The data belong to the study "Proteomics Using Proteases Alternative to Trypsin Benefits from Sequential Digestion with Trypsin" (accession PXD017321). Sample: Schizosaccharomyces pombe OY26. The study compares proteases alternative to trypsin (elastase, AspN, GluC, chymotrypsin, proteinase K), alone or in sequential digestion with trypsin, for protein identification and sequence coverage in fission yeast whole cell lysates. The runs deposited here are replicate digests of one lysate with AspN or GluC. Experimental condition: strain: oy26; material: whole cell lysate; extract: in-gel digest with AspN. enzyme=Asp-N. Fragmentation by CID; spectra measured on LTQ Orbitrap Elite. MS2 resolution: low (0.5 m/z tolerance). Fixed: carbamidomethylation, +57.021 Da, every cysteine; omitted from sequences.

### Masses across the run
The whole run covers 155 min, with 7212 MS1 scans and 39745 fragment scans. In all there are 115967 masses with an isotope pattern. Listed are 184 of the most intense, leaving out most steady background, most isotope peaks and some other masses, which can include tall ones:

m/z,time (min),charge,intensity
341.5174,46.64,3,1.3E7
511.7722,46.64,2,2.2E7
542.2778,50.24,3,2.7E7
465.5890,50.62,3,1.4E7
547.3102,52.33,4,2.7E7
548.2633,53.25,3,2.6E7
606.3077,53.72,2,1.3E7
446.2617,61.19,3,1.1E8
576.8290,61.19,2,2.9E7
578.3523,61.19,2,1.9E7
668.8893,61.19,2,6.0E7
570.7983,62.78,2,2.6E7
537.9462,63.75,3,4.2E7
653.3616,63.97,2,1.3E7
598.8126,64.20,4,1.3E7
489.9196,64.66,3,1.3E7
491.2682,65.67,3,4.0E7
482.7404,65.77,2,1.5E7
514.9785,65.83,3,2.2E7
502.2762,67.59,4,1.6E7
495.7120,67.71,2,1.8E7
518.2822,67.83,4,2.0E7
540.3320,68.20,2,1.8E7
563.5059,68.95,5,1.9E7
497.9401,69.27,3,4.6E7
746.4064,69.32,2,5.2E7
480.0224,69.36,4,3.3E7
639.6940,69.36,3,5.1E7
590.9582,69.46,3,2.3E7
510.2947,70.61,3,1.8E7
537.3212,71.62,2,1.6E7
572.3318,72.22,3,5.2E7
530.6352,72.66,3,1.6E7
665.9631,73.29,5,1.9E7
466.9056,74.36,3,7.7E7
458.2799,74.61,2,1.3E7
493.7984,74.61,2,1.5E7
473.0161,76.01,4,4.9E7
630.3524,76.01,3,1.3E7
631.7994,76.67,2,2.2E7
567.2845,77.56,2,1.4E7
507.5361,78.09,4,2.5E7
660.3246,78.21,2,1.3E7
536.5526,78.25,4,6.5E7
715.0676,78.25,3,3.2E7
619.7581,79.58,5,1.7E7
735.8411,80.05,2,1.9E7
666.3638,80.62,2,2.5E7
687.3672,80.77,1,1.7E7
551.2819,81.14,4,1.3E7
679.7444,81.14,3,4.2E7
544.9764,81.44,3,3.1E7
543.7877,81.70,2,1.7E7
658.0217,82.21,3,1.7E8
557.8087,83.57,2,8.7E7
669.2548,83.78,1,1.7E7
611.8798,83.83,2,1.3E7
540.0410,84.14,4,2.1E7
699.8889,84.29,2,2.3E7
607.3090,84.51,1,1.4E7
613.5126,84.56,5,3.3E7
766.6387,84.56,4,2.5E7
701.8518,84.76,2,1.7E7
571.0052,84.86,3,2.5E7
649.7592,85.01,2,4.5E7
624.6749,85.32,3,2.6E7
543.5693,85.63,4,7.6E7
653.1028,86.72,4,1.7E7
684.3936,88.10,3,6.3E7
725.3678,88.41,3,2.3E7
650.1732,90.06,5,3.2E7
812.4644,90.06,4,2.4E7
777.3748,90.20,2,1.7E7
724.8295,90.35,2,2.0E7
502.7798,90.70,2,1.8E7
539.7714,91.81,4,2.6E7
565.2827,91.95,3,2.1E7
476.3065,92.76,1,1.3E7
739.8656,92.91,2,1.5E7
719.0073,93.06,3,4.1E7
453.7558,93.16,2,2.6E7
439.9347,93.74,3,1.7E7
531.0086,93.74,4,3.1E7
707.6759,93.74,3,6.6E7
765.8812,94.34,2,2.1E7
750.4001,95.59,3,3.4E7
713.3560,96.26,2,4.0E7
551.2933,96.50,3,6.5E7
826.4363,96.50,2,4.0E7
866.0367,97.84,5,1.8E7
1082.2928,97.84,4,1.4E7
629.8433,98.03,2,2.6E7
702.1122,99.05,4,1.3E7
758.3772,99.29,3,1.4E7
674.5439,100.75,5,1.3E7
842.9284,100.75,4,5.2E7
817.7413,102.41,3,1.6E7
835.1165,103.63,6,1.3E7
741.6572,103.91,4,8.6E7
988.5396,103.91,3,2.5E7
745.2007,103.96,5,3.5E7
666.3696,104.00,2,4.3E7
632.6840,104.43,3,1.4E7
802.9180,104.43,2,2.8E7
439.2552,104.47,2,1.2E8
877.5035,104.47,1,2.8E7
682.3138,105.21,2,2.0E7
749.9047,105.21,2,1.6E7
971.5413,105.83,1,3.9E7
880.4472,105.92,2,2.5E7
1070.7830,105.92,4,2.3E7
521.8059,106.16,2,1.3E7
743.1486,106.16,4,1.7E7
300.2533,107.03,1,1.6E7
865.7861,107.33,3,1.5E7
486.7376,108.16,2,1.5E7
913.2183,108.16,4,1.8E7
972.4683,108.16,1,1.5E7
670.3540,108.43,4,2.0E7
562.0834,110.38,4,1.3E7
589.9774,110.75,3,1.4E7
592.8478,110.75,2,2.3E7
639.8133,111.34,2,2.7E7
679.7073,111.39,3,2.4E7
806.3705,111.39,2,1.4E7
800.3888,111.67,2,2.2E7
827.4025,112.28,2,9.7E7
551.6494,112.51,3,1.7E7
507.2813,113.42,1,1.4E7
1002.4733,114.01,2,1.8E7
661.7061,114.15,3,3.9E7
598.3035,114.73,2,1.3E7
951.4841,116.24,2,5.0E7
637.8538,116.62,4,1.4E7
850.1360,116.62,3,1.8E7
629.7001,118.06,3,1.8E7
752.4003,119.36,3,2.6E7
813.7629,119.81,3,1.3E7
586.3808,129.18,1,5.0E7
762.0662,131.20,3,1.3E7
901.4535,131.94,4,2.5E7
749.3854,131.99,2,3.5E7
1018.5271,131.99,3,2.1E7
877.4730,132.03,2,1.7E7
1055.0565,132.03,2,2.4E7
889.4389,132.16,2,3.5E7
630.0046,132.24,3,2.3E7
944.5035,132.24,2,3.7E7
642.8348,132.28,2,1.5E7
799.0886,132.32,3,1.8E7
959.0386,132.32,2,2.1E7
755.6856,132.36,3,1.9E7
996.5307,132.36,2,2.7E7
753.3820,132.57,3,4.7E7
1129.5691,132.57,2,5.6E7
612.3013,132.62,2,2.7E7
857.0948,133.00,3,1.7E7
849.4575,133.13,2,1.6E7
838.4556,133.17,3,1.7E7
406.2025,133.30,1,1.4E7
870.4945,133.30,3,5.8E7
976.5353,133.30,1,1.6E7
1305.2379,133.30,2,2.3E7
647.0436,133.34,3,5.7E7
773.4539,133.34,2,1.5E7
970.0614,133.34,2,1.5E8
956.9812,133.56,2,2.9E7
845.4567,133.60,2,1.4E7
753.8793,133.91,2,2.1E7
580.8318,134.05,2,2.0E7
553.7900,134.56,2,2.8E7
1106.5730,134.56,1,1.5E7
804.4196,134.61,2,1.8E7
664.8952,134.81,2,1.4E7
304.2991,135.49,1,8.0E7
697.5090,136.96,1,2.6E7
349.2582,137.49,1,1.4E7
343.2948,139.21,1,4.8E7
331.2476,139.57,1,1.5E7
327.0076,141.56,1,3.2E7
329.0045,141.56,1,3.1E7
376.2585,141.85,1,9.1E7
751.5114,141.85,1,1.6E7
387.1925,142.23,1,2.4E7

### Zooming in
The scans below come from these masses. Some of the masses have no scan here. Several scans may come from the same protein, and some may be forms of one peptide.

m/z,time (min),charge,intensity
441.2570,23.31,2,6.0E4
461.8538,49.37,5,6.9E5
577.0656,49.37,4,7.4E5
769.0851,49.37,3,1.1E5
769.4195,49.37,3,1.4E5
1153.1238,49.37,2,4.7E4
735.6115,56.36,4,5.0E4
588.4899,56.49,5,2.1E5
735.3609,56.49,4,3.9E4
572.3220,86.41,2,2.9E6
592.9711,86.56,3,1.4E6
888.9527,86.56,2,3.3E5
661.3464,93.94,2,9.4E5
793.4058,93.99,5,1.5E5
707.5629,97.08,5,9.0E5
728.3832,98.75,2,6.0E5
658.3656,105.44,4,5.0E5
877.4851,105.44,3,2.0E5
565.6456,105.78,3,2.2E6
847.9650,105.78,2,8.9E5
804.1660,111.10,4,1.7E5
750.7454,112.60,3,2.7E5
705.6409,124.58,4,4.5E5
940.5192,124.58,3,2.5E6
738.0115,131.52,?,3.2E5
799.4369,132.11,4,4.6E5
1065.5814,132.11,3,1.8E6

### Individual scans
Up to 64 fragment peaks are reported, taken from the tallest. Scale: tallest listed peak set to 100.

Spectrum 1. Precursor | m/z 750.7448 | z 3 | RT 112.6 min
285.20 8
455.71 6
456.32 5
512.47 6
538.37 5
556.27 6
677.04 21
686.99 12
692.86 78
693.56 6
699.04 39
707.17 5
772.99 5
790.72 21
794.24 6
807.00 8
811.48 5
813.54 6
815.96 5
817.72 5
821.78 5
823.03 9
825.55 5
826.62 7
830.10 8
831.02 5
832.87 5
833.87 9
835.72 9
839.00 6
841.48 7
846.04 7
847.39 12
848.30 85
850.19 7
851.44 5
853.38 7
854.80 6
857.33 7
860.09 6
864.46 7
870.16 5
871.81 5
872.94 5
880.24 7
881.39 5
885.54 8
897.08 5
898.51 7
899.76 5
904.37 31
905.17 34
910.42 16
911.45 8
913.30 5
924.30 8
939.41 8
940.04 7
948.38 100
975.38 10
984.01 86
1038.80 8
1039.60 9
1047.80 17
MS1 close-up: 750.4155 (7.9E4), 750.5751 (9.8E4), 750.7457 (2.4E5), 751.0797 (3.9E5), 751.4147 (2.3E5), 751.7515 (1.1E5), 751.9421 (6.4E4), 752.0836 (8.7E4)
Annotated peaks:
813.54 → y6
910.42 → y7 +P
677.04 → y11^2
790.72 → y13^2 +NL
848.30 → y14^2 +D
904.37 → y15^2 +L
948.38 → y16^2 +S
984.01 → y17^2 +A
1047.80 → y18^2 +Q
699.04 → y18^3
285.20 → b3 +GVQ
556.27 → b6 +ASL
898.51 → b9 +DNL
1038.80 → y18-H2O^2
538.37 → b6-H2O
939.41 → y16-H2O^2 or y16-NH3^2
911.45 → y7 M+1
Ranked matches:
#1 GVQASLDNLSLEIPFIQHRL (confident, 99%)
From: Threonine--tRNA ligase, cytoplasmic (ths1, P87144)

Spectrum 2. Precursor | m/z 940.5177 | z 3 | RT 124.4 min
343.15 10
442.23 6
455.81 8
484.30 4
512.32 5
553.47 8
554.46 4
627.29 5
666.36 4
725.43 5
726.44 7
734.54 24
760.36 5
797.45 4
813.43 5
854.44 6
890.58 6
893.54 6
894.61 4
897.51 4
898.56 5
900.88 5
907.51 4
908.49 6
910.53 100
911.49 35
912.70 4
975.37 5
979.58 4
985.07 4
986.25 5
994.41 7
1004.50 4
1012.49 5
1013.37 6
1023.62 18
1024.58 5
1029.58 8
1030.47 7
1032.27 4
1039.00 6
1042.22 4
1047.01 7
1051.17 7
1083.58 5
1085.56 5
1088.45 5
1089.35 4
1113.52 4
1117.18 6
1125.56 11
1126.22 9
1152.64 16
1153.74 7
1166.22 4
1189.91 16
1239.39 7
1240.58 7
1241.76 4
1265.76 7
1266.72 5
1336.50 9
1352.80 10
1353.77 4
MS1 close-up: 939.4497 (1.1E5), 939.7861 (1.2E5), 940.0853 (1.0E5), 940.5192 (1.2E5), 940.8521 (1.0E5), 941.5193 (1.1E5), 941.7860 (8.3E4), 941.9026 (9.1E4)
Relative to scan 1, this peptide measures about 569.32 Da heavier. The peaks in common include scan 1's y6 and y7. Shifted by that mass: scan 1's b3 to 854.44 (b9 here).
Annotated peaks:
666.36 → y5
813.43 → y6 +F
910.53 → y7 +P
455.81 → y7^2
1023.62 → y8 +I
512.32 → y8^2
1152.64 → y9 +E
1265.76 → y10 +L
1352.80 → y11 +S
1189.91 → y21^2
1239.39 → y22^2 +V
343.15 → b4
442.23 → b5 +V
627.29 → b7 +KG
726.44 → b8 +V
854.44 → b9 +Q
1012.49 → b11 +AS
1240.58 → b13 +LD
734.54 → b15^2 +NL
893.54 → y7-NH3
907.51 → b10-H2O
908.49 → b10-NH3
1125.56 → b12 or y20^2
894.61 → y7-NH3 M+1
911.49 → y7 M+1
1024.58 → y8 M+1
1153.74 → y9 M+1
1241.76 → b13 M+1
1353.77 → y11 M+1
Ranked matches:
#1 [+42.0106]-SAAAVKGVQASLDNLSLEIPFIQHRL (confident, 99%)
From: Threonine--tRNA ligase, cytoplasmic (ths1, P87144)

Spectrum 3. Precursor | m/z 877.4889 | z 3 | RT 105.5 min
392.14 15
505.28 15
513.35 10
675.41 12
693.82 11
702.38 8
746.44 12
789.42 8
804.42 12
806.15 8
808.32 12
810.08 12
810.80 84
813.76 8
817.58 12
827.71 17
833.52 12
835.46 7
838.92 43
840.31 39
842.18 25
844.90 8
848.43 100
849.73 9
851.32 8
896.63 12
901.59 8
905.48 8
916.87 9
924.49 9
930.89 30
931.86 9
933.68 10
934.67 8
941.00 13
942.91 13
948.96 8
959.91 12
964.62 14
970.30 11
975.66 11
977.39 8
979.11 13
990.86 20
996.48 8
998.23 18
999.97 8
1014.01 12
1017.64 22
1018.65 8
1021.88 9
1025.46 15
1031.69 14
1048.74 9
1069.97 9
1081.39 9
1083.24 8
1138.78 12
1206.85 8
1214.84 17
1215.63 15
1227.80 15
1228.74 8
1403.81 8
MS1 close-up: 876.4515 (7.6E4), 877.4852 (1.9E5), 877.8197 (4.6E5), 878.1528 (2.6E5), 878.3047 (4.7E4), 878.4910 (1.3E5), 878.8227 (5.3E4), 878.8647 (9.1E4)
Annotated peaks:
675.41 → y7
746.44 → y8 +A
817.58 → y9 +A
1017.64 → y11 +SI
1227.80 → y13 +PI
916.87 → y18^2
513.35 → b5
1403.81 → b13
702.38 → b13^2
851.32 → b16^2 +PIS
1214.84 → b24^2
1018.65 → y11 M+1
1228.74 → y13 M+1
Ranked matches:
#1 DGKVIKGTSWETTPISIAASISKGLA (probable, 90%)
From: Threonine--tRNA ligase, cytoplasmic (ths1, P87144)

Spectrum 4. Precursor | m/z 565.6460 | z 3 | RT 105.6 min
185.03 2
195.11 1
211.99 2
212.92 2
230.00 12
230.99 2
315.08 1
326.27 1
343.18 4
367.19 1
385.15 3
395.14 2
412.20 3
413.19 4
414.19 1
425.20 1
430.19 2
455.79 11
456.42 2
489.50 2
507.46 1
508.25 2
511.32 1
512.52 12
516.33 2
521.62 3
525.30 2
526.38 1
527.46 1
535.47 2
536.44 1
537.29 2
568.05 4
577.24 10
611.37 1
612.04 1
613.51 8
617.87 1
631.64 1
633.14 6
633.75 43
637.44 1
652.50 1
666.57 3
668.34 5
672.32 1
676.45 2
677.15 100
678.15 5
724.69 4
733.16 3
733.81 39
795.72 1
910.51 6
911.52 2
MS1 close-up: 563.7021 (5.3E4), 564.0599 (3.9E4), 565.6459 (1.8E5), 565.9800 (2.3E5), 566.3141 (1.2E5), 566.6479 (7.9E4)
Relative to scan 1, the neutral mass is about 555.30 Da lighter. The peaks in common include scan 1's y7 and y11^2. Shifted by that mass: that scan's b9 to 343.18 (b3 here).
Annotated peaks:
910.51 → y7
455.79 → y7^2
512.52 → y8^2 +I
577.24 → y9^2 +E
633.75 → y10^2 +L
677.15 → y11^2 +S
733.81 → y12^2 +L
230.00 → b2 +DN
343.18 → b3 +L
430.19 → b4 +S
211.99 → b2-H2O
412.20 → b4-H2O
413.19 → b4-NH3
525.30 → b5-H2O
414.19 → b4-NH3 M+1
911.52 → y7 M+1
Ranked matches:
#1 DNLSLEIPFIQHRL (confident, 99%)
From: Threonine--tRNA ligase, cytoplasmic (ths1, P87144)

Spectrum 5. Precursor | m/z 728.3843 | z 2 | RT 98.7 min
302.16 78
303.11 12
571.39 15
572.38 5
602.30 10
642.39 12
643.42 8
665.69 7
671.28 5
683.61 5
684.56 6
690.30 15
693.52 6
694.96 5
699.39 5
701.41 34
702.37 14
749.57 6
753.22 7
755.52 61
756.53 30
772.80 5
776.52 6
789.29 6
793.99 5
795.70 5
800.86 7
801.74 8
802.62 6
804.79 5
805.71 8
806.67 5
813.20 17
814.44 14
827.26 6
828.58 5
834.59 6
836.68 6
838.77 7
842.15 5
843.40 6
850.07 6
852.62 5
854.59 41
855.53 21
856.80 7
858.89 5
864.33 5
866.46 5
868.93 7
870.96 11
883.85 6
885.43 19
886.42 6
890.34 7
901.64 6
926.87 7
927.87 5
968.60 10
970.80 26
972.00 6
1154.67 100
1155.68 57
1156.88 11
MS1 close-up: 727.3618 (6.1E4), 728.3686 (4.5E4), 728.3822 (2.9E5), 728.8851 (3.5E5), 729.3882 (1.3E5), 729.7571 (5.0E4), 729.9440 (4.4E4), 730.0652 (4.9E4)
Annotated peaks:
302.16 → y2 +PW
602.30 → y5 +NGE
701.41 → y6 +V
814.44 → y7 +I
885.43 → y8 +A
571.39 → b5
642.39 → b6 +A
755.52 → b7 +I
854.59 → b8 +V
968.60 → b9 +N
1154.67 → b11 +GE
572.38 → b5 M+1
702.37 → y6 M+1
756.53 → b7 M+1
855.53 → b8 M+1
886.42 → y8 M+1
1155.68 → b11 M+1
Ranked matches:
#1 DRVTVAIVNGEPW (confident, 99%)
From: Threonine--tRNA ligase, cytoplasmic (ths1, P87144)

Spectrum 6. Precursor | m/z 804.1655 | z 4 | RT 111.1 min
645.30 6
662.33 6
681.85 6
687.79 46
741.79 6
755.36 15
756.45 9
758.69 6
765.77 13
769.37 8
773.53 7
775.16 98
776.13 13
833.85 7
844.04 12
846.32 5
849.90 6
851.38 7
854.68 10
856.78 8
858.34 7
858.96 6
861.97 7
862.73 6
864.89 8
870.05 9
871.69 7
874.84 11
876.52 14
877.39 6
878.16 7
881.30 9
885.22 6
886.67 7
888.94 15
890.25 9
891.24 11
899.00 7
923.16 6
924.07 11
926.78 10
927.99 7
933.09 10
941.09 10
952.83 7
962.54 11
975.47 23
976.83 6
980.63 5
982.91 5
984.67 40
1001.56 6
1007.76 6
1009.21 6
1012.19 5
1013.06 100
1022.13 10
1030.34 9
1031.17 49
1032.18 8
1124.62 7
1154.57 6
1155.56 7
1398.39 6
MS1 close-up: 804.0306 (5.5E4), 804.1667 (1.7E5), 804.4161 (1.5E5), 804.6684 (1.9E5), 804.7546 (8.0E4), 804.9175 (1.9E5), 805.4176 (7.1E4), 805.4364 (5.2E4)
Annotated peaks:
881.30 → y7
775.16 → y13^2
888.94 → y15^2 +DL
1030.34 → y17^2 +PW
687.79 → y17^3
755.36 → b7
1154.57 → b11
874.84 → b16-H2O^2
756.45 → b7 M+1
Ranked matches:
#1 DRVTVAIVNGEPWDLTRPLEASCTLKLC (probable, 90%)
From: Threonine--tRNA ligase, cytoplasmic (ths1, P87144)

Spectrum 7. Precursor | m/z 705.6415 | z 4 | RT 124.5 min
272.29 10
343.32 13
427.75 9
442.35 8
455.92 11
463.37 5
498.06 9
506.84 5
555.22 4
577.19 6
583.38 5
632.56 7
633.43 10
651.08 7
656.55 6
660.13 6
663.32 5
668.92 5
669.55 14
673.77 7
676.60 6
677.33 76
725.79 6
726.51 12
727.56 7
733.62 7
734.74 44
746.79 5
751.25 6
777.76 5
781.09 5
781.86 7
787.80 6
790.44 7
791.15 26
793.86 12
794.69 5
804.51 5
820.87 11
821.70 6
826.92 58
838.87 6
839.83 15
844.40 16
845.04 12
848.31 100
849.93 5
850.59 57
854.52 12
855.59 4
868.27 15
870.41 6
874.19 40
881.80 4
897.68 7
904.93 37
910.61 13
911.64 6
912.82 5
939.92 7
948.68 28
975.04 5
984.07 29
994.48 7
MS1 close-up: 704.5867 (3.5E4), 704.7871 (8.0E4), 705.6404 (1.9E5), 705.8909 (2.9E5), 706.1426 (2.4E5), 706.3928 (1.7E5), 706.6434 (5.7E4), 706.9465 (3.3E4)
Same neutral mass as scan 2, at another charge and at about the same time. The peaks in common include that scan's b4, b5, b8, b9, b15^2, y7 and y7^2.
Annotated peaks:
910.61 → y7
455.92 → y7^2
633.43 → y10^2 +LEI
790.44 → y13^2 +NLS
848.31 → y14^2 +D
904.93 → y15^2 +L
793.86 → y21^3
826.92 → y22^3 +V
850.59 → y23^3 +A
874.19 → y24^3 +A
272.29 → b3 +[+42.0106]-SAA
343.32 → b4 +A
442.35 → b5 +V
726.51 → b8 +KGV
854.52 → b9 +Q
427.75 → b9^2
463.37 → b10^2 +A
506.84 → b11^2 +S
734.74 → b15^2
845.04 → b24^3
727.56 → b8 M+1
855.59 → b9 M+1
911.64 → y7 M+1
Ranked matches:
#1 [+42.0106]-SAAAVKGVQASLDNLSLEIPFIQHRL (confident, 99%)
From: Threonine--tRNA ligase, cytoplasmic (ths1, P87144)

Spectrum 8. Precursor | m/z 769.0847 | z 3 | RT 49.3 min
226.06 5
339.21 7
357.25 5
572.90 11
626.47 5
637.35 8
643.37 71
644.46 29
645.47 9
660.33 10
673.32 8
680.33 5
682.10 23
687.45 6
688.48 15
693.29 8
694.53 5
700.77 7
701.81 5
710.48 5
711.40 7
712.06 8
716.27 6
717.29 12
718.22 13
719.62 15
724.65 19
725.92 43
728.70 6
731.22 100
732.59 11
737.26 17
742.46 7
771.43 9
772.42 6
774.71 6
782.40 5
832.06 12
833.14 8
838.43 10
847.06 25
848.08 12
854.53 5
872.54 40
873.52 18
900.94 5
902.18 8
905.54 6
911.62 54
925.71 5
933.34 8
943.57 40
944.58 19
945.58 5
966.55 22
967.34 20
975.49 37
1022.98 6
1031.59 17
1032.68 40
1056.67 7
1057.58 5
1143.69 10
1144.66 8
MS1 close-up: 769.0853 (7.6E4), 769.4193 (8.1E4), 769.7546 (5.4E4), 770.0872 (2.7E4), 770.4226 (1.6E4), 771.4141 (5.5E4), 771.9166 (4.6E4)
Annotated peaks:
643.37 → y5
771.43 → y6 +K
872.54 → y7 +T
943.57 → y8 +A
1056.67 → y9 +L
1143.69 → y10 +S
782.40 → y13^2 +YKE
847.06 → y14^2 +E
975.49 → y16^2 +QK
1031.59 → y17^2 +L
688.48 → y17^3
731.22 → y18^3 +K
357.25 → b3 +DKL
742.46 → b6 +QKE
905.54 → b7 +Y
682.10 → b11^2
717.29 → b12^2 +A
832.06 → b14^2 +TK
854.53 → y7-H2O
226.06 → b2-H2O
339.21 → b3-H2O
644.46 → y5 M+1
873.52 → y7 M+1
944.58 → y8 M+1
1057.58 → y9 M+1
Ranked matches:
#1 DKLQKEYKESLATKPREEI (confident, 99%)
From: Threonine--tRNA ligase, cytoplasmic (ths1, P87144)

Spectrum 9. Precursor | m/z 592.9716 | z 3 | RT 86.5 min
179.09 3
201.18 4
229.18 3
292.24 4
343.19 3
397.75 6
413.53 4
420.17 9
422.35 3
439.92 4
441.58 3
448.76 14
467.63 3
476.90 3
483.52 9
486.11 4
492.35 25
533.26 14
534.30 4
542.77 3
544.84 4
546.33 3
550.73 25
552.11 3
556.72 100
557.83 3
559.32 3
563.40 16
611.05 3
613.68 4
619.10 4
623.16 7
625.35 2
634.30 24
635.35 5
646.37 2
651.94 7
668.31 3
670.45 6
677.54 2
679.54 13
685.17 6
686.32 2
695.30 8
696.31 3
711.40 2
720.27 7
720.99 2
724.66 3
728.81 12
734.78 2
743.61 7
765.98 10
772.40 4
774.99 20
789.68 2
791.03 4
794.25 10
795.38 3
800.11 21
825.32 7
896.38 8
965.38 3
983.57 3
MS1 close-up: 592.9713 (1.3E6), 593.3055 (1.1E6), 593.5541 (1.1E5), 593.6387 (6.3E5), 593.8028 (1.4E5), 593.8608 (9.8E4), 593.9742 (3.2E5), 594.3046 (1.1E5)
Annotated peaks:
179.09 → y1 +C
420.17 → y3 +KL
533.26 → y4 +L
634.30 → y5 +T
794.25 → y6 +C
646.37 → y11^2
774.99 → y13^2 +TR
229.18 → b2 +DL
486.11 → b4 +TR
825.32 → b7 +PLE
896.38 → b8 +A
448.76 → b8^2
983.57 → b9 +S
492.35 → b9^2
679.54 → b12^2 +CTL
800.11 → b14^2 +KL
765.98 → y13-H2O^2
563.40 → b10-H2O^2
483.52 → y12^3 or b9-H2O^2
534.30 → y4 M+1
635.35 → y5 M+1
795.38 → y6 M+1
Ranked matches:
#1 DLTRPLEASCTLKLC (confident, 99%)
From: Threonine--tRNA ligase, cytoplasmic (ths1, P87144)

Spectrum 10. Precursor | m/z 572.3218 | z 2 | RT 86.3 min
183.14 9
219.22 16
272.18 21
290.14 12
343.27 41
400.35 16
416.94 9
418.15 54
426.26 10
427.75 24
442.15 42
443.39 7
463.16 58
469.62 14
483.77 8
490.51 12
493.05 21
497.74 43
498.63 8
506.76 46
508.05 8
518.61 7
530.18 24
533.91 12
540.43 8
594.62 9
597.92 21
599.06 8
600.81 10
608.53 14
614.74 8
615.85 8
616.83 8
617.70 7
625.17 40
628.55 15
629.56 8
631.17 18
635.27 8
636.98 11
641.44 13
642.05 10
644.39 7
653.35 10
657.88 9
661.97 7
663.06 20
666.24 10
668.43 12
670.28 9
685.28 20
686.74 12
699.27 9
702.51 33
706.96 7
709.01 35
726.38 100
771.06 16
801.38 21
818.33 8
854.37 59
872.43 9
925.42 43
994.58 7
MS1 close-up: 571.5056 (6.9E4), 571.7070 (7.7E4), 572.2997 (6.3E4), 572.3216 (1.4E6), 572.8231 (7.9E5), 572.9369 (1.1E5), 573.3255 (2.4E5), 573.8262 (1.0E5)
Relative to scan 2, this peptide measures about 1675.90 Da lighter. The peaks in common include that scan's b5, b8 and b9.
Annotated peaks:
219.22 → y2 +SL
290.14 → y3 +A
418.15 → y4 +Q
702.51 → y7 +KGV
801.38 → y8 +V
872.43 → y9 +A
442.15 → b5
726.38 → b8 +KGV
854.37 → b9 +Q
925.42 → b10 +A
506.76 → b11^2 +S
994.58 → b11-H2O
272.18 → b3 or y3-H2O
427.75 → b9^2 or y9-H2O^2
Ranked matches:
#1 [+42.0106]-SAAAVKGVQASL (confident, 99%)
From: Threonine--tRNA ligase, cytoplasmic (ths1, P87144)

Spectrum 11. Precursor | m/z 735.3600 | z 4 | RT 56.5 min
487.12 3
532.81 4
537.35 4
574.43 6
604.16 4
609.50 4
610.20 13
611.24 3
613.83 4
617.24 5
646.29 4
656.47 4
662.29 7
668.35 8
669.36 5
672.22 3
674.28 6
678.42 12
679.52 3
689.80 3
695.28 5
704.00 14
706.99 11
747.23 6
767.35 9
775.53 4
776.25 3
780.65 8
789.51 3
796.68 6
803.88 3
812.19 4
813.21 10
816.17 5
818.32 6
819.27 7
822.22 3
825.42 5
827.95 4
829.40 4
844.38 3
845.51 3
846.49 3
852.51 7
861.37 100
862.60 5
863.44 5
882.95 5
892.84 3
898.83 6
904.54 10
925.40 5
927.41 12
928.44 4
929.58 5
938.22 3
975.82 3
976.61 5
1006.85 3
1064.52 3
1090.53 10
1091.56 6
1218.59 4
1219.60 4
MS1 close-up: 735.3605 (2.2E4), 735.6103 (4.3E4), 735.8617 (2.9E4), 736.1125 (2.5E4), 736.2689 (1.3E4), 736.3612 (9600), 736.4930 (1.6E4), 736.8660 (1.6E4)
Annotated peaks:
537.35 → y4
668.35 → y5 +M
767.35 → y6 +V
927.41 → y7 +C
1064.52 → y8 +H
678.42 → y17^3
904.54 → y22^3
1090.53 → b9
610.20 → b10^2 or y10^2
928.44 → y7 M+1
1091.56 → b9 M+1
Ranked matches:
#1 DIEKEKYALKPMNCPGHCVMFKSR (confident, 99%)
From: Threonine--tRNA ligase, cytoplasmic (ths1, P87144)

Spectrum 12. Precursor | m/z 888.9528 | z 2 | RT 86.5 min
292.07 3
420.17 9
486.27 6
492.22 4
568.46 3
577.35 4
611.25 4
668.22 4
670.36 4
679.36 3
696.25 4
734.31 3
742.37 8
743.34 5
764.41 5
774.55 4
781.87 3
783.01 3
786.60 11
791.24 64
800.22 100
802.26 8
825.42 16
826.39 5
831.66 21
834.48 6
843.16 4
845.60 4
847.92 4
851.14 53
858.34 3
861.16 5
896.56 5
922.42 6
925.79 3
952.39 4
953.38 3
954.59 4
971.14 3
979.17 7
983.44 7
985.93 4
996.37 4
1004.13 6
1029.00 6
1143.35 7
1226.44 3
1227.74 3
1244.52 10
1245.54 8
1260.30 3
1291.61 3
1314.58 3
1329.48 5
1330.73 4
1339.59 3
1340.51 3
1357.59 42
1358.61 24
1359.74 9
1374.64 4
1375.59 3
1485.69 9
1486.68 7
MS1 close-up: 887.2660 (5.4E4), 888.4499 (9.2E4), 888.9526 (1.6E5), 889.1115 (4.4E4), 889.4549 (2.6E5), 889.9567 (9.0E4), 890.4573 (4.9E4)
Same neutral mass as scan 9, at another charge and at about the same time. Recurring here: scan 9's b4, b7, b8, b9, b14^2 and y3.
Annotated peaks:
292.07 → y2 +LC
420.17 → y3 +K
952.39 → y8
1291.61 → y11 +PLE
831.66 → y14^2 +LTR
486.27 → b4
696.25 → b6 +PL
825.42 → b7 +E
896.56 → b8 +A
983.44 → b9 +S
1143.35 → b10 +C
1244.52 → b11 +T
1357.59 → b12 +L
1485.69 → b13 +K
800.22 → b14^2 +L
679.36 → b6-NH3
1226.44 → b11-H2O
1339.59 → b12-H2O
826.39 → b7 M+1
953.38 → y8 M+1
1245.54 → b11 M+1
1358.61 → b12 M+1
1486.68 → b13 M+1
Ranked matches:
#1 DLTRPLEASCTLKLC (confident, 99%)
From: Threonine--tRNA ligase, cytoplasmic (ths1, P87144)

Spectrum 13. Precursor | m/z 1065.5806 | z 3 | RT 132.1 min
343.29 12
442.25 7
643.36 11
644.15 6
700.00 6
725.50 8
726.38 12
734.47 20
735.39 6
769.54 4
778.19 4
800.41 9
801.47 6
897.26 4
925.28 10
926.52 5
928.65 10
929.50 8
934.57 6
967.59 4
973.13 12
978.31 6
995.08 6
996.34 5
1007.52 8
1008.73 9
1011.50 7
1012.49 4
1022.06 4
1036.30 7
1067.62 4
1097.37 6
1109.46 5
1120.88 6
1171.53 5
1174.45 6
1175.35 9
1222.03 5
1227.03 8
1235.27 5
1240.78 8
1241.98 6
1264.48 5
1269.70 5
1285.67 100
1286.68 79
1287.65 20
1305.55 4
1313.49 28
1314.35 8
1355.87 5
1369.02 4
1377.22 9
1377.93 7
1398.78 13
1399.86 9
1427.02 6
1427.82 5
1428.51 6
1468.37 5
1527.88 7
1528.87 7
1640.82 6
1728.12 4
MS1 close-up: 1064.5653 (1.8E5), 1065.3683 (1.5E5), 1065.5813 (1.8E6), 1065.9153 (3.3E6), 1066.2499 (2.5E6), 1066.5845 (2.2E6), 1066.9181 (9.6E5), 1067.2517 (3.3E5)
Relative to scan 7, the neutral mass is about 375.18 Da heavier. Shared peaks include scan 7's b4, b5, b8 and b15^2. Shifted by that mass, divided by the ion's charge: that scan's y7 to 1285.67 (y10 here), y7^2 to 643.36 (y10^2 here), y13^2 to 978.31 (y16^2 here).
Annotated peaks:
800.41 → y6
1285.67 → y10
643.36 → y10^2
1398.78 → y11 +I
700.00 → y11^2
1527.88 → y12 +E
1640.82 → y13 +L
978.31 → y16^2 +NLS
1235.27 → y21^2
1313.49 → y23^2 +GV
1377.22 → y24^2 +K
1427.02 → y25^2 +V
343.29 → b4
442.25 → b5 +V
726.38 → b8 +KGV
1240.78 → b13
734.47 → b15^2 +NL
778.19 → b16^2 +S
973.13 → b27^3
725.50 → b15-H2O^2
995.08 → b20-H2O^2
928.65 → y7 or b26-H2O^3
1241.98 → b13 M+1
1286.68 → y10 M+1
1399.86 → y11 M+1
1528.87 → y12 M+1
Ranked matches:
#1 [+42.0106]-SAAAVKGVQASLDNLSLEIPFIQHRLDLF (confident, 99%)
From: Threonine--tRNA ligase, cytoplasmic (ths1, P87144)

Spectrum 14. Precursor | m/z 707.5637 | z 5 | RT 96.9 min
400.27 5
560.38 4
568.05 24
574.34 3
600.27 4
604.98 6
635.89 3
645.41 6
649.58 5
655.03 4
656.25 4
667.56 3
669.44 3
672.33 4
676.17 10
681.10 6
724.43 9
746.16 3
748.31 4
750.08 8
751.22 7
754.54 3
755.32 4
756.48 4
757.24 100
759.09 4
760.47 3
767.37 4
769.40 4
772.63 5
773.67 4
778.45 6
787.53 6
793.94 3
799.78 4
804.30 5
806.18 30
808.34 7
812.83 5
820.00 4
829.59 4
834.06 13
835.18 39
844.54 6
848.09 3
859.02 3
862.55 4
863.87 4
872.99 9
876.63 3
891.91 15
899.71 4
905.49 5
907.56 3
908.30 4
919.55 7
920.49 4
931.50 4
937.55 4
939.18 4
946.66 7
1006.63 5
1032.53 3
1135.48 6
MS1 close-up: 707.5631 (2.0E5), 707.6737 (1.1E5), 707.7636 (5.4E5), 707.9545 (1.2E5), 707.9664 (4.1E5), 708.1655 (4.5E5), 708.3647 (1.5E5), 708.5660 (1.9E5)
Annotated peaks:
574.34 → y5
645.41 → y6 +A
905.49 → y8 +FL
1006.63 → y9 +T
568.05 → y10^2 +K
724.43 → y18^3
806.18 → y20^3 +FP
835.18 → y21^3 +S
891.91 → y23^3 +GI
600.27 → b5
862.55 → b7 +VY
919.55 → b8 +G
1032.53 → b9 +I
920.49 → b8 M+1
Ranked matches:
#1 DSLQRVYGISFPDNKQMQEYKTFLAEAAKR (probable, 90%)
From: Threonine--tRNA ligase, cytoplasmic (ths1, P87144)

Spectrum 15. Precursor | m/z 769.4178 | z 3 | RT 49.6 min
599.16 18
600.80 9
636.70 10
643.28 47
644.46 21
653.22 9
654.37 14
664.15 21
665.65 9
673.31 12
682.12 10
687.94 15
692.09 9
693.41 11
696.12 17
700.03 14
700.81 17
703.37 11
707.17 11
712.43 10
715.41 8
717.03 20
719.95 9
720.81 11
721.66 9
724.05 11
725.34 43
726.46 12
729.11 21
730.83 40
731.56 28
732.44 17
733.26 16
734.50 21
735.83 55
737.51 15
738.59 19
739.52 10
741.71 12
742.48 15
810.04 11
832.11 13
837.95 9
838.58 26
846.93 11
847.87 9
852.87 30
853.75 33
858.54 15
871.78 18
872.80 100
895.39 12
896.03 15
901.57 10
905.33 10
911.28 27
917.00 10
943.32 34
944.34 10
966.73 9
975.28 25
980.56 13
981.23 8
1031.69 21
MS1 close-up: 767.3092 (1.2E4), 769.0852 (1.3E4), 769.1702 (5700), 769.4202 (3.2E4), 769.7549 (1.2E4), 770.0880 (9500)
Annotated peaks:
643.28 → y5
943.32 → y8 +ATK
700.81 → y12^2
846.93 → y14^2 +EY
1031.69 → y17^2 +LQK
730.83 → y18^3 +K
742.48 → b6
905.33 → b7 +Y
832.11 → b14^2
644.46 → y5 M+1
944.34 → y8 M+1
Ranked matches:
#1 DKLQKEYKESLATKPREEI at M+1 (confident, 99%)
From: Threonine--tRNA ligase, cytoplasmic (ths1, P87144)

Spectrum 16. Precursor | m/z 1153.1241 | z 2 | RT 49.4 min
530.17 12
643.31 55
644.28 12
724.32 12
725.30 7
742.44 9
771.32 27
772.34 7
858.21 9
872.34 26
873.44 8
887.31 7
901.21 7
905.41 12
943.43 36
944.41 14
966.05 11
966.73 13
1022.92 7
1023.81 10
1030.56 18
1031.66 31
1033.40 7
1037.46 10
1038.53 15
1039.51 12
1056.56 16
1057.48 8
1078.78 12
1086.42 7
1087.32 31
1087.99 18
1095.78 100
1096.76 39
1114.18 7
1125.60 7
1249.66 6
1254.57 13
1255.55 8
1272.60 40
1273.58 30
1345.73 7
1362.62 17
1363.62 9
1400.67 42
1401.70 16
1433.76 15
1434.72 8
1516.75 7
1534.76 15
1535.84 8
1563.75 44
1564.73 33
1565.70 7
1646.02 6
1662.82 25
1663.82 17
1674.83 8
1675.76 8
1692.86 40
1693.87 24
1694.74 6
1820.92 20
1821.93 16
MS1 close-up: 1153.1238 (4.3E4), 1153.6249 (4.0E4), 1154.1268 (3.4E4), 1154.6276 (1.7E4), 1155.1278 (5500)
The same neutral mass as scan 8, in a different charge state and at about the same time. The peaks in common include scan 8's b6, b7, y5, y6, y7, y8, y9 and y17^2.
Annotated peaks:
643.31 → y5
771.32 → y6 +K
872.34 → y7 +T
943.43 → y8 +A
1056.56 → y9 +L
1272.60 → y11 +ES
1400.67 → y12 +K
1563.75 → y13 +Y
1692.86 → y14 +E
1820.92 → y15 +K
1031.66 → y17^2 +LQ
1095.78 → y18^2 +K
742.44 → b6
905.41 → b7 +Y
1033.40 → b8 +K
1249.66 → b10 +ES
1362.62 → b11 +L
1433.76 → b12 +A
1534.76 → b13 +T
1662.82 → b14 +K
1038.53 → y9-H2O
1125.60 → y10-H2O
1254.57 → y11-H2O
1674.83 → y14-H2O
966.05 → y16-H2O^2
724.32 → b6-H2O
887.31 → b7-H2O
1345.73 → b11-NH3
1516.75 → b13-H2O
644.28 → y5 M+1
772.34 → y6 M+1
873.44 → y7 M+1
944.41 → y8 M+1
1057.48 → y9 M+1
1273.58 → y11 M+1
1363.62 → b11 M+1
1401.70 → y12 M+1
1434.72 → b12 M+1
1535.84 → b13 M+1
1564.73 → y13 M+1
1663.82 → b14 M+1
1693.87 → y14 M+1
1821.93 → y15 M+1
Ranked matches:
#1 DKLQKEYKESLATKPREEI (confident, 99%)
From: Threonine--tRNA ligase, cytoplasmic (ths1, P87144)

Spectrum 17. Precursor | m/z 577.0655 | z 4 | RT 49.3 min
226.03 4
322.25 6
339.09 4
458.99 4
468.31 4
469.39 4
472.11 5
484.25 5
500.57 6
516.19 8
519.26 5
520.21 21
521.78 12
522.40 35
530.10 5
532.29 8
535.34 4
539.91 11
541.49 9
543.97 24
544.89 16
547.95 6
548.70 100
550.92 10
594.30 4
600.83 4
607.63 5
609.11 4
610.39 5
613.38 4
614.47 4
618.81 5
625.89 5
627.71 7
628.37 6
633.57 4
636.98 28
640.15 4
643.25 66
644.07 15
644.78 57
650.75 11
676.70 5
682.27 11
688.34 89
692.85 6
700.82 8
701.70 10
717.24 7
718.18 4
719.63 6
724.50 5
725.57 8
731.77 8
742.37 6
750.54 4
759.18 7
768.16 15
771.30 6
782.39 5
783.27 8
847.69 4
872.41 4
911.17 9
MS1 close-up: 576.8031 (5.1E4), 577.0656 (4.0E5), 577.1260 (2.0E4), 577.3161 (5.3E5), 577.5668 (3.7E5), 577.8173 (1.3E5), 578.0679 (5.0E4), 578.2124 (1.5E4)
The same neutral mass as scan 8, at another charge and at about the same time. Recurring here: that scan's b6, y5, y6, y7, y13^2 and y17^3.
Annotated peaks:
643.25 → y5
771.30 → y6 +K
872.41 → y7 +T
636.98 → y11^2
782.39 → y13^2 +YK
522.40 → y13^3
911.17 → y15^2 +KE
650.75 → y16^3 +Q
688.34 → y17^3 +L
613.38 → b5
742.37 → b6 +E
768.16 → b13^2
682.27 → b11^2 or y17-H2O^3
644.07 → y5 M+1
Ranked matches:
#1 DKLQKEYKESLATKPREEI (confident, 99%)
From: Threonine--tRNA ligase, cytoplasmic (ths1, P87144)

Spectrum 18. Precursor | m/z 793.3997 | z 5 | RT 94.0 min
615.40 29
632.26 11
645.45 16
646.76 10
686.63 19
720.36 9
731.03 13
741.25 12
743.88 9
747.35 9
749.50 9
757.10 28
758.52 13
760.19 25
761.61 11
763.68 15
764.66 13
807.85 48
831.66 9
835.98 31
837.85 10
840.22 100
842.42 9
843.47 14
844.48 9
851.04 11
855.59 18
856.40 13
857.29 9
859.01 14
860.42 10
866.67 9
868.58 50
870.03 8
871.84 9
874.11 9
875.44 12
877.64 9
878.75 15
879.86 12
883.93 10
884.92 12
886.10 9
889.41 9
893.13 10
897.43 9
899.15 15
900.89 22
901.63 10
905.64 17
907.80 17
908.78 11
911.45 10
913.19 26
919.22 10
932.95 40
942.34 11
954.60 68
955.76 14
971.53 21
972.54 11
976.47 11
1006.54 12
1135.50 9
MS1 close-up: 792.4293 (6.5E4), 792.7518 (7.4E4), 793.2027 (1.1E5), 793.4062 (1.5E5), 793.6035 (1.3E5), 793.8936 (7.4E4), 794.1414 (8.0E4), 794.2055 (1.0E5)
Annotated peaks:
645.45 → y6
758.52 → y7 +L
905.64 → y8 +F
1006.54 → y9 +T
632.26 → b6
954.60 → b17^2
Ranked matches:
#1 DAKN[+0.9840]DSLQRVYGISFPDNKQMQEYKTFLAEAAKR (possible, 50%)
#2 DAKNDSLQRVYGISFPDN[+0.9840]KQMQEYKTFLAEAAKR (unlikely, 15%)
#3 DAKNDSLQ[+0.9840]RVYGISFPDNKQMQEYKTFLAEAAKR (unlikely, 10%)
#4 DAKNDSLQRVYGISFPDNKQ[+0.9840]MQEYKTFLAEAAKR (unlikely, 5%)
#5 none of these (unlikely, 20%)
Localization is not certain.
From: Threonine--tRNA ligase, cytoplasmic (ths1, P87144), if the peptide is right

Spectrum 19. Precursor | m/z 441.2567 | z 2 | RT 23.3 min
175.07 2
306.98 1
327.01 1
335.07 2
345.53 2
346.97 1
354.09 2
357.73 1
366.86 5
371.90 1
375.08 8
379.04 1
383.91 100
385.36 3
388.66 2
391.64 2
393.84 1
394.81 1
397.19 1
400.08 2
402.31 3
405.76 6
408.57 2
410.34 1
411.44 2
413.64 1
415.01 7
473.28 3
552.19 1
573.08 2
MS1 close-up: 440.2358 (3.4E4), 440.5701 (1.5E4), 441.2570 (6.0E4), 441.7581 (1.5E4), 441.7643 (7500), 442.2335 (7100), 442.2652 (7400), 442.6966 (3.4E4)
Annotated peaks:
473.28 → y4
383.91 → y6^2 +HR
375.08 → y6-NH3^2 or y6-H2O^2
Ranked matches:
#1 DHRKIGR (likely, 80%)
#2 none of these (unlikely, 20%)
From: Threonine--tRNA ligase, cytoplasmic (ths1, P87144), if the peptide is right

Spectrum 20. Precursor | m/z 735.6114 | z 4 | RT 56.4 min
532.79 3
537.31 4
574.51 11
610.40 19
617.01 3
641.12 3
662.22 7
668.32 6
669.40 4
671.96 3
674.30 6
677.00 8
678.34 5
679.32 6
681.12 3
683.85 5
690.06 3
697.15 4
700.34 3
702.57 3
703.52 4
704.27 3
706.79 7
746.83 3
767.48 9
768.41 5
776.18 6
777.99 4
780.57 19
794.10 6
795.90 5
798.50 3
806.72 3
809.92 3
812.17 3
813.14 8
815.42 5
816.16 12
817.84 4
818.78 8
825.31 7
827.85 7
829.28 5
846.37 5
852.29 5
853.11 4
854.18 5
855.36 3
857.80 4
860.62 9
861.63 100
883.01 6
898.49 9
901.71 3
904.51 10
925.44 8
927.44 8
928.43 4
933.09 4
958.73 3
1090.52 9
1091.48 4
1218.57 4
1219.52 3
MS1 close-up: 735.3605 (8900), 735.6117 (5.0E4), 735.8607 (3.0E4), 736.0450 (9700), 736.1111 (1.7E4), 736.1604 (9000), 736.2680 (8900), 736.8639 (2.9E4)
Annotated peaks:
537.31 → y4
668.32 → y5 +M
767.48 → y6 +V
927.44 → y7 +C
904.51 → y22^3
1090.52 → b9
574.51 → y14^3 or b14^3
860.62 → y14^2 or b14^2
768.41 → y6 M+1
928.43 → y7 M+1
1091.48 → b9 M+1
Ranked matches:
#1 DIEKEKYALKPMNCPGHCVMFKSR at M+1 (confident, 98%)
From: Threonine--tRNA ligase, cytoplasmic (ths1, P87144)

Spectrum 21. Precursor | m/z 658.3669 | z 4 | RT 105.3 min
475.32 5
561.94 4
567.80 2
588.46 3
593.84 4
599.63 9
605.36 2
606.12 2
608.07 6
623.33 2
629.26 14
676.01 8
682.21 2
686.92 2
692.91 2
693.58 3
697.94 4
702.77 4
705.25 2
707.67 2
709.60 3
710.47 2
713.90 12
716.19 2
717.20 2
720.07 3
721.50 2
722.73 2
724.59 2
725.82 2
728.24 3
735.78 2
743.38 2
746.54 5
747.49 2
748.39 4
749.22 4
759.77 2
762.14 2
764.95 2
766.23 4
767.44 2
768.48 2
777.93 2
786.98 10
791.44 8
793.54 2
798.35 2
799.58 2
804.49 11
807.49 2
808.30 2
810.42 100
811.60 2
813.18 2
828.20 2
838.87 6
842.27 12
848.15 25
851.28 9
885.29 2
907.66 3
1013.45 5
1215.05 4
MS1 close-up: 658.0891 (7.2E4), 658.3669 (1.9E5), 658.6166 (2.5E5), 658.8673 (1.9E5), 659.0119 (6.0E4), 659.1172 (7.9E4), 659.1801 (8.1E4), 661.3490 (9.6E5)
Annotated peaks:
475.32 → y5
588.46 → y6 +I
746.54 → y8 +AS
851.28 → b16^2
629.26 → b18^3 +IA
791.44 → b23^3
810.42 → b24^3 +G
848.15 → b25^3 +L
804.49 → b24-H2O^3 or b24-NH3^3
747.49 → y8 M+1
Ranked matches:
#1 DGKVIKGTSWETTPISIAASISKGLA (confident, 99%)
From: Threonine--tRNA ligase, cytoplasmic (ths1, P87144)

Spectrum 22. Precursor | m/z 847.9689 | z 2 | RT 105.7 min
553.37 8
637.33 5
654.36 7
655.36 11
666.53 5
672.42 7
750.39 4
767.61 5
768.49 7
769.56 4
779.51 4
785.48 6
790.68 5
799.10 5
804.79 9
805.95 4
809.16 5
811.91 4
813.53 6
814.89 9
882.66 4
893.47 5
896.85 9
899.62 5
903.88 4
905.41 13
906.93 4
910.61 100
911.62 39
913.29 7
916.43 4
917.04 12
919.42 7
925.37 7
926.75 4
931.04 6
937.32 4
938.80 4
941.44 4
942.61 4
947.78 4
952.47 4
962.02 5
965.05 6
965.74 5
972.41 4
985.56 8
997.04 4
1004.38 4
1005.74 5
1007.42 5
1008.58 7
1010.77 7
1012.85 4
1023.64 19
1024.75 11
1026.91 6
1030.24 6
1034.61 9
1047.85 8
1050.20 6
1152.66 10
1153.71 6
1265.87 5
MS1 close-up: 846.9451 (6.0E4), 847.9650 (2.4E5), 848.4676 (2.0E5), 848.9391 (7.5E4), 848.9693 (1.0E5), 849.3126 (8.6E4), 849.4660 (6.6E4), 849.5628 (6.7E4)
Against scan 2, the neutral mass is about 1124.61 Da lighter. The peaks in common include scan 2's y5, y6, y7, y8, y9 and y10.
Annotated peaks:
553.37 → y4
666.53 → y5 +I
813.53 → y6 +F
910.61 → y7 +P
1023.64 → y8 +I
1152.66 → y9 +E
1265.87 → y10 +L
672.42 → b6
785.48 → b7 +I
882.66 → b8 +P
654.36 → b6-H2O
655.36 → b6-NH3
768.49 → b7-NH3
769.56 → b7-NH3 M+1
911.62 → y7 M+1
1024.75 → y8 M+1
1153.71 → y9 M+1
Ranked matches:
#1 DNLSLEIPFIQHRL (confident, 99%)
From: Threonine--tRNA ligase, cytoplasmic (ths1, P87144)

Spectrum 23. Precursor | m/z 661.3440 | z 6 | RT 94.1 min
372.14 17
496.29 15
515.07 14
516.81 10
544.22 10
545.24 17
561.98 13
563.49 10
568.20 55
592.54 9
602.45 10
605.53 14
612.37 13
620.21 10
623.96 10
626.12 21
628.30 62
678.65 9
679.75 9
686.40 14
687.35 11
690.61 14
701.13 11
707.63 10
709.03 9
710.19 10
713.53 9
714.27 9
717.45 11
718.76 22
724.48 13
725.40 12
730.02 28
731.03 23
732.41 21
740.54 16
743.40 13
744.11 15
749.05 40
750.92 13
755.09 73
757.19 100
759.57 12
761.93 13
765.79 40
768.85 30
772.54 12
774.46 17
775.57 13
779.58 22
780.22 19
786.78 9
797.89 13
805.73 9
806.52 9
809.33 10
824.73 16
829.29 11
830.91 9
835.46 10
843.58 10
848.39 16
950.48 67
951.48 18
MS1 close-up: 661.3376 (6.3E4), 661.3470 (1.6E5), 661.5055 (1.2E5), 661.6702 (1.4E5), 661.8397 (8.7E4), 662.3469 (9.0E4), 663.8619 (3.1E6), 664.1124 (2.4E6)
Annotated peaks:
568.20 → y10^2
757.19 → y19^3
544.22 → b5
Ranked matches:
#1 DAKNDSLQRVYGISFPDNKQMQEYKTFLAEAAKR at M+1 (possible, 60%)
#2 DAKNDSLQRVYGISFPDN[+0.9840]KQMQEYKTFLAEAAKR (unlikely, 5%)
#3 none of these (unlikely, 35%)
A deamidated peptide is hard to tell from a heavier isotope of the unmodified one.
From: Threonine--tRNA ligase, cytoplasmic (ths1, P87144), if the peptide is right

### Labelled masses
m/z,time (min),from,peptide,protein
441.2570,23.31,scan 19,DHRKIGR (uncertain),"ths1, if the peptide is right"
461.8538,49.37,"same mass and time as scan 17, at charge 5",DKLQKEYKESLATKPREEI,ths1
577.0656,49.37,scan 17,DKLQKEYKESLATKPREEI,ths1
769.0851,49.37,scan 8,DKLQKEYKESLATKPREEI,ths1
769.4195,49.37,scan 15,DKLQKEYKESLATKPREEI at M+1,ths1
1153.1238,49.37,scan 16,DKLQKEYKESLATKPREEI,ths1
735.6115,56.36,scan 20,DIEKEKYALKPMNCPGHCVMFKSR at M+1,ths1
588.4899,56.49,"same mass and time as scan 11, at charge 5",DIEKEKYALKPMNCPGHCVMFKSR,ths1
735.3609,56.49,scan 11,DIEKEKYALKPMNCPGHCVMFKSR,ths1
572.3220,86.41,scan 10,[+42.0106]-SAAAVKGVQASL,ths1
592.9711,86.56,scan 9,DLTRPLEASCTLKLC,ths1
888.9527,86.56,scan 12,DLTRPLEASCTLKLC,ths1
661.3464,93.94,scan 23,DAKNDSLQRVYGISFPDNKQMQEYKTFLAEAAKR at M+1 (uncertain),"ths1, if the peptide is right"
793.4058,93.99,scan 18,DAKN[+0.9840]DSLQRVYGISFPDNKQMQEYKTFLAEAAKR (only a guess),"ths1, if the peptide is right"
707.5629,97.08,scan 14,DSLQRVYGISFPDNKQMQEYKTFLAEAAKR,ths1
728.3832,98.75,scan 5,DRVTVAIVNGEPW,ths1
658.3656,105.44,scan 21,DGKVIKGTSWETTPISIAASISKGLA,ths1
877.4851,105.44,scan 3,DGKVIKGTSWETTPISIAASISKGLA,ths1
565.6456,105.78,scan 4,DNLSLEIPFIQHRL,ths1
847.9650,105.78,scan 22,DNLSLEIPFIQHRL,ths1
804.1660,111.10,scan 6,DRVTVAIVNGEPWDLTRPLEASCTLKLC,ths1
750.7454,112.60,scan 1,GVQASLDNLSLEIPFIQHRL,ths1
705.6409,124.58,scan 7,[+42.0106]-SAAAVKGVQASLDNLSLEIPFIQHRL,ths1
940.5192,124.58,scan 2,[+42.0106]-SAAAVKGVQASLDNLSLEIPFIQHRL,ths1
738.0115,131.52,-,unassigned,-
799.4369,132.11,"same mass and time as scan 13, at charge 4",[+42.0106]-SAAAVKGVQASLDNLSLEIPFIQHRLDLF,ths1
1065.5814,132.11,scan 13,[+42.0106]-SAAAVKGVQASLDNLSLEIPFIQHRLDLF,ths1

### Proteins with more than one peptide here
- Scans 1, 2, 3, 4, 5, 6, 7, 8, 9, 10, 11, 12, 13, 14, 15, 16, 17, 20, 21 and 22: 12 peptides of Threonine--tRNA ligase, cytoplasmic (ths1, P87144). These scans cover residues 2-49, 55-108, 260-289 and 368-391 of its 703 residues. Scans 18, 19 and 23 may belong here too.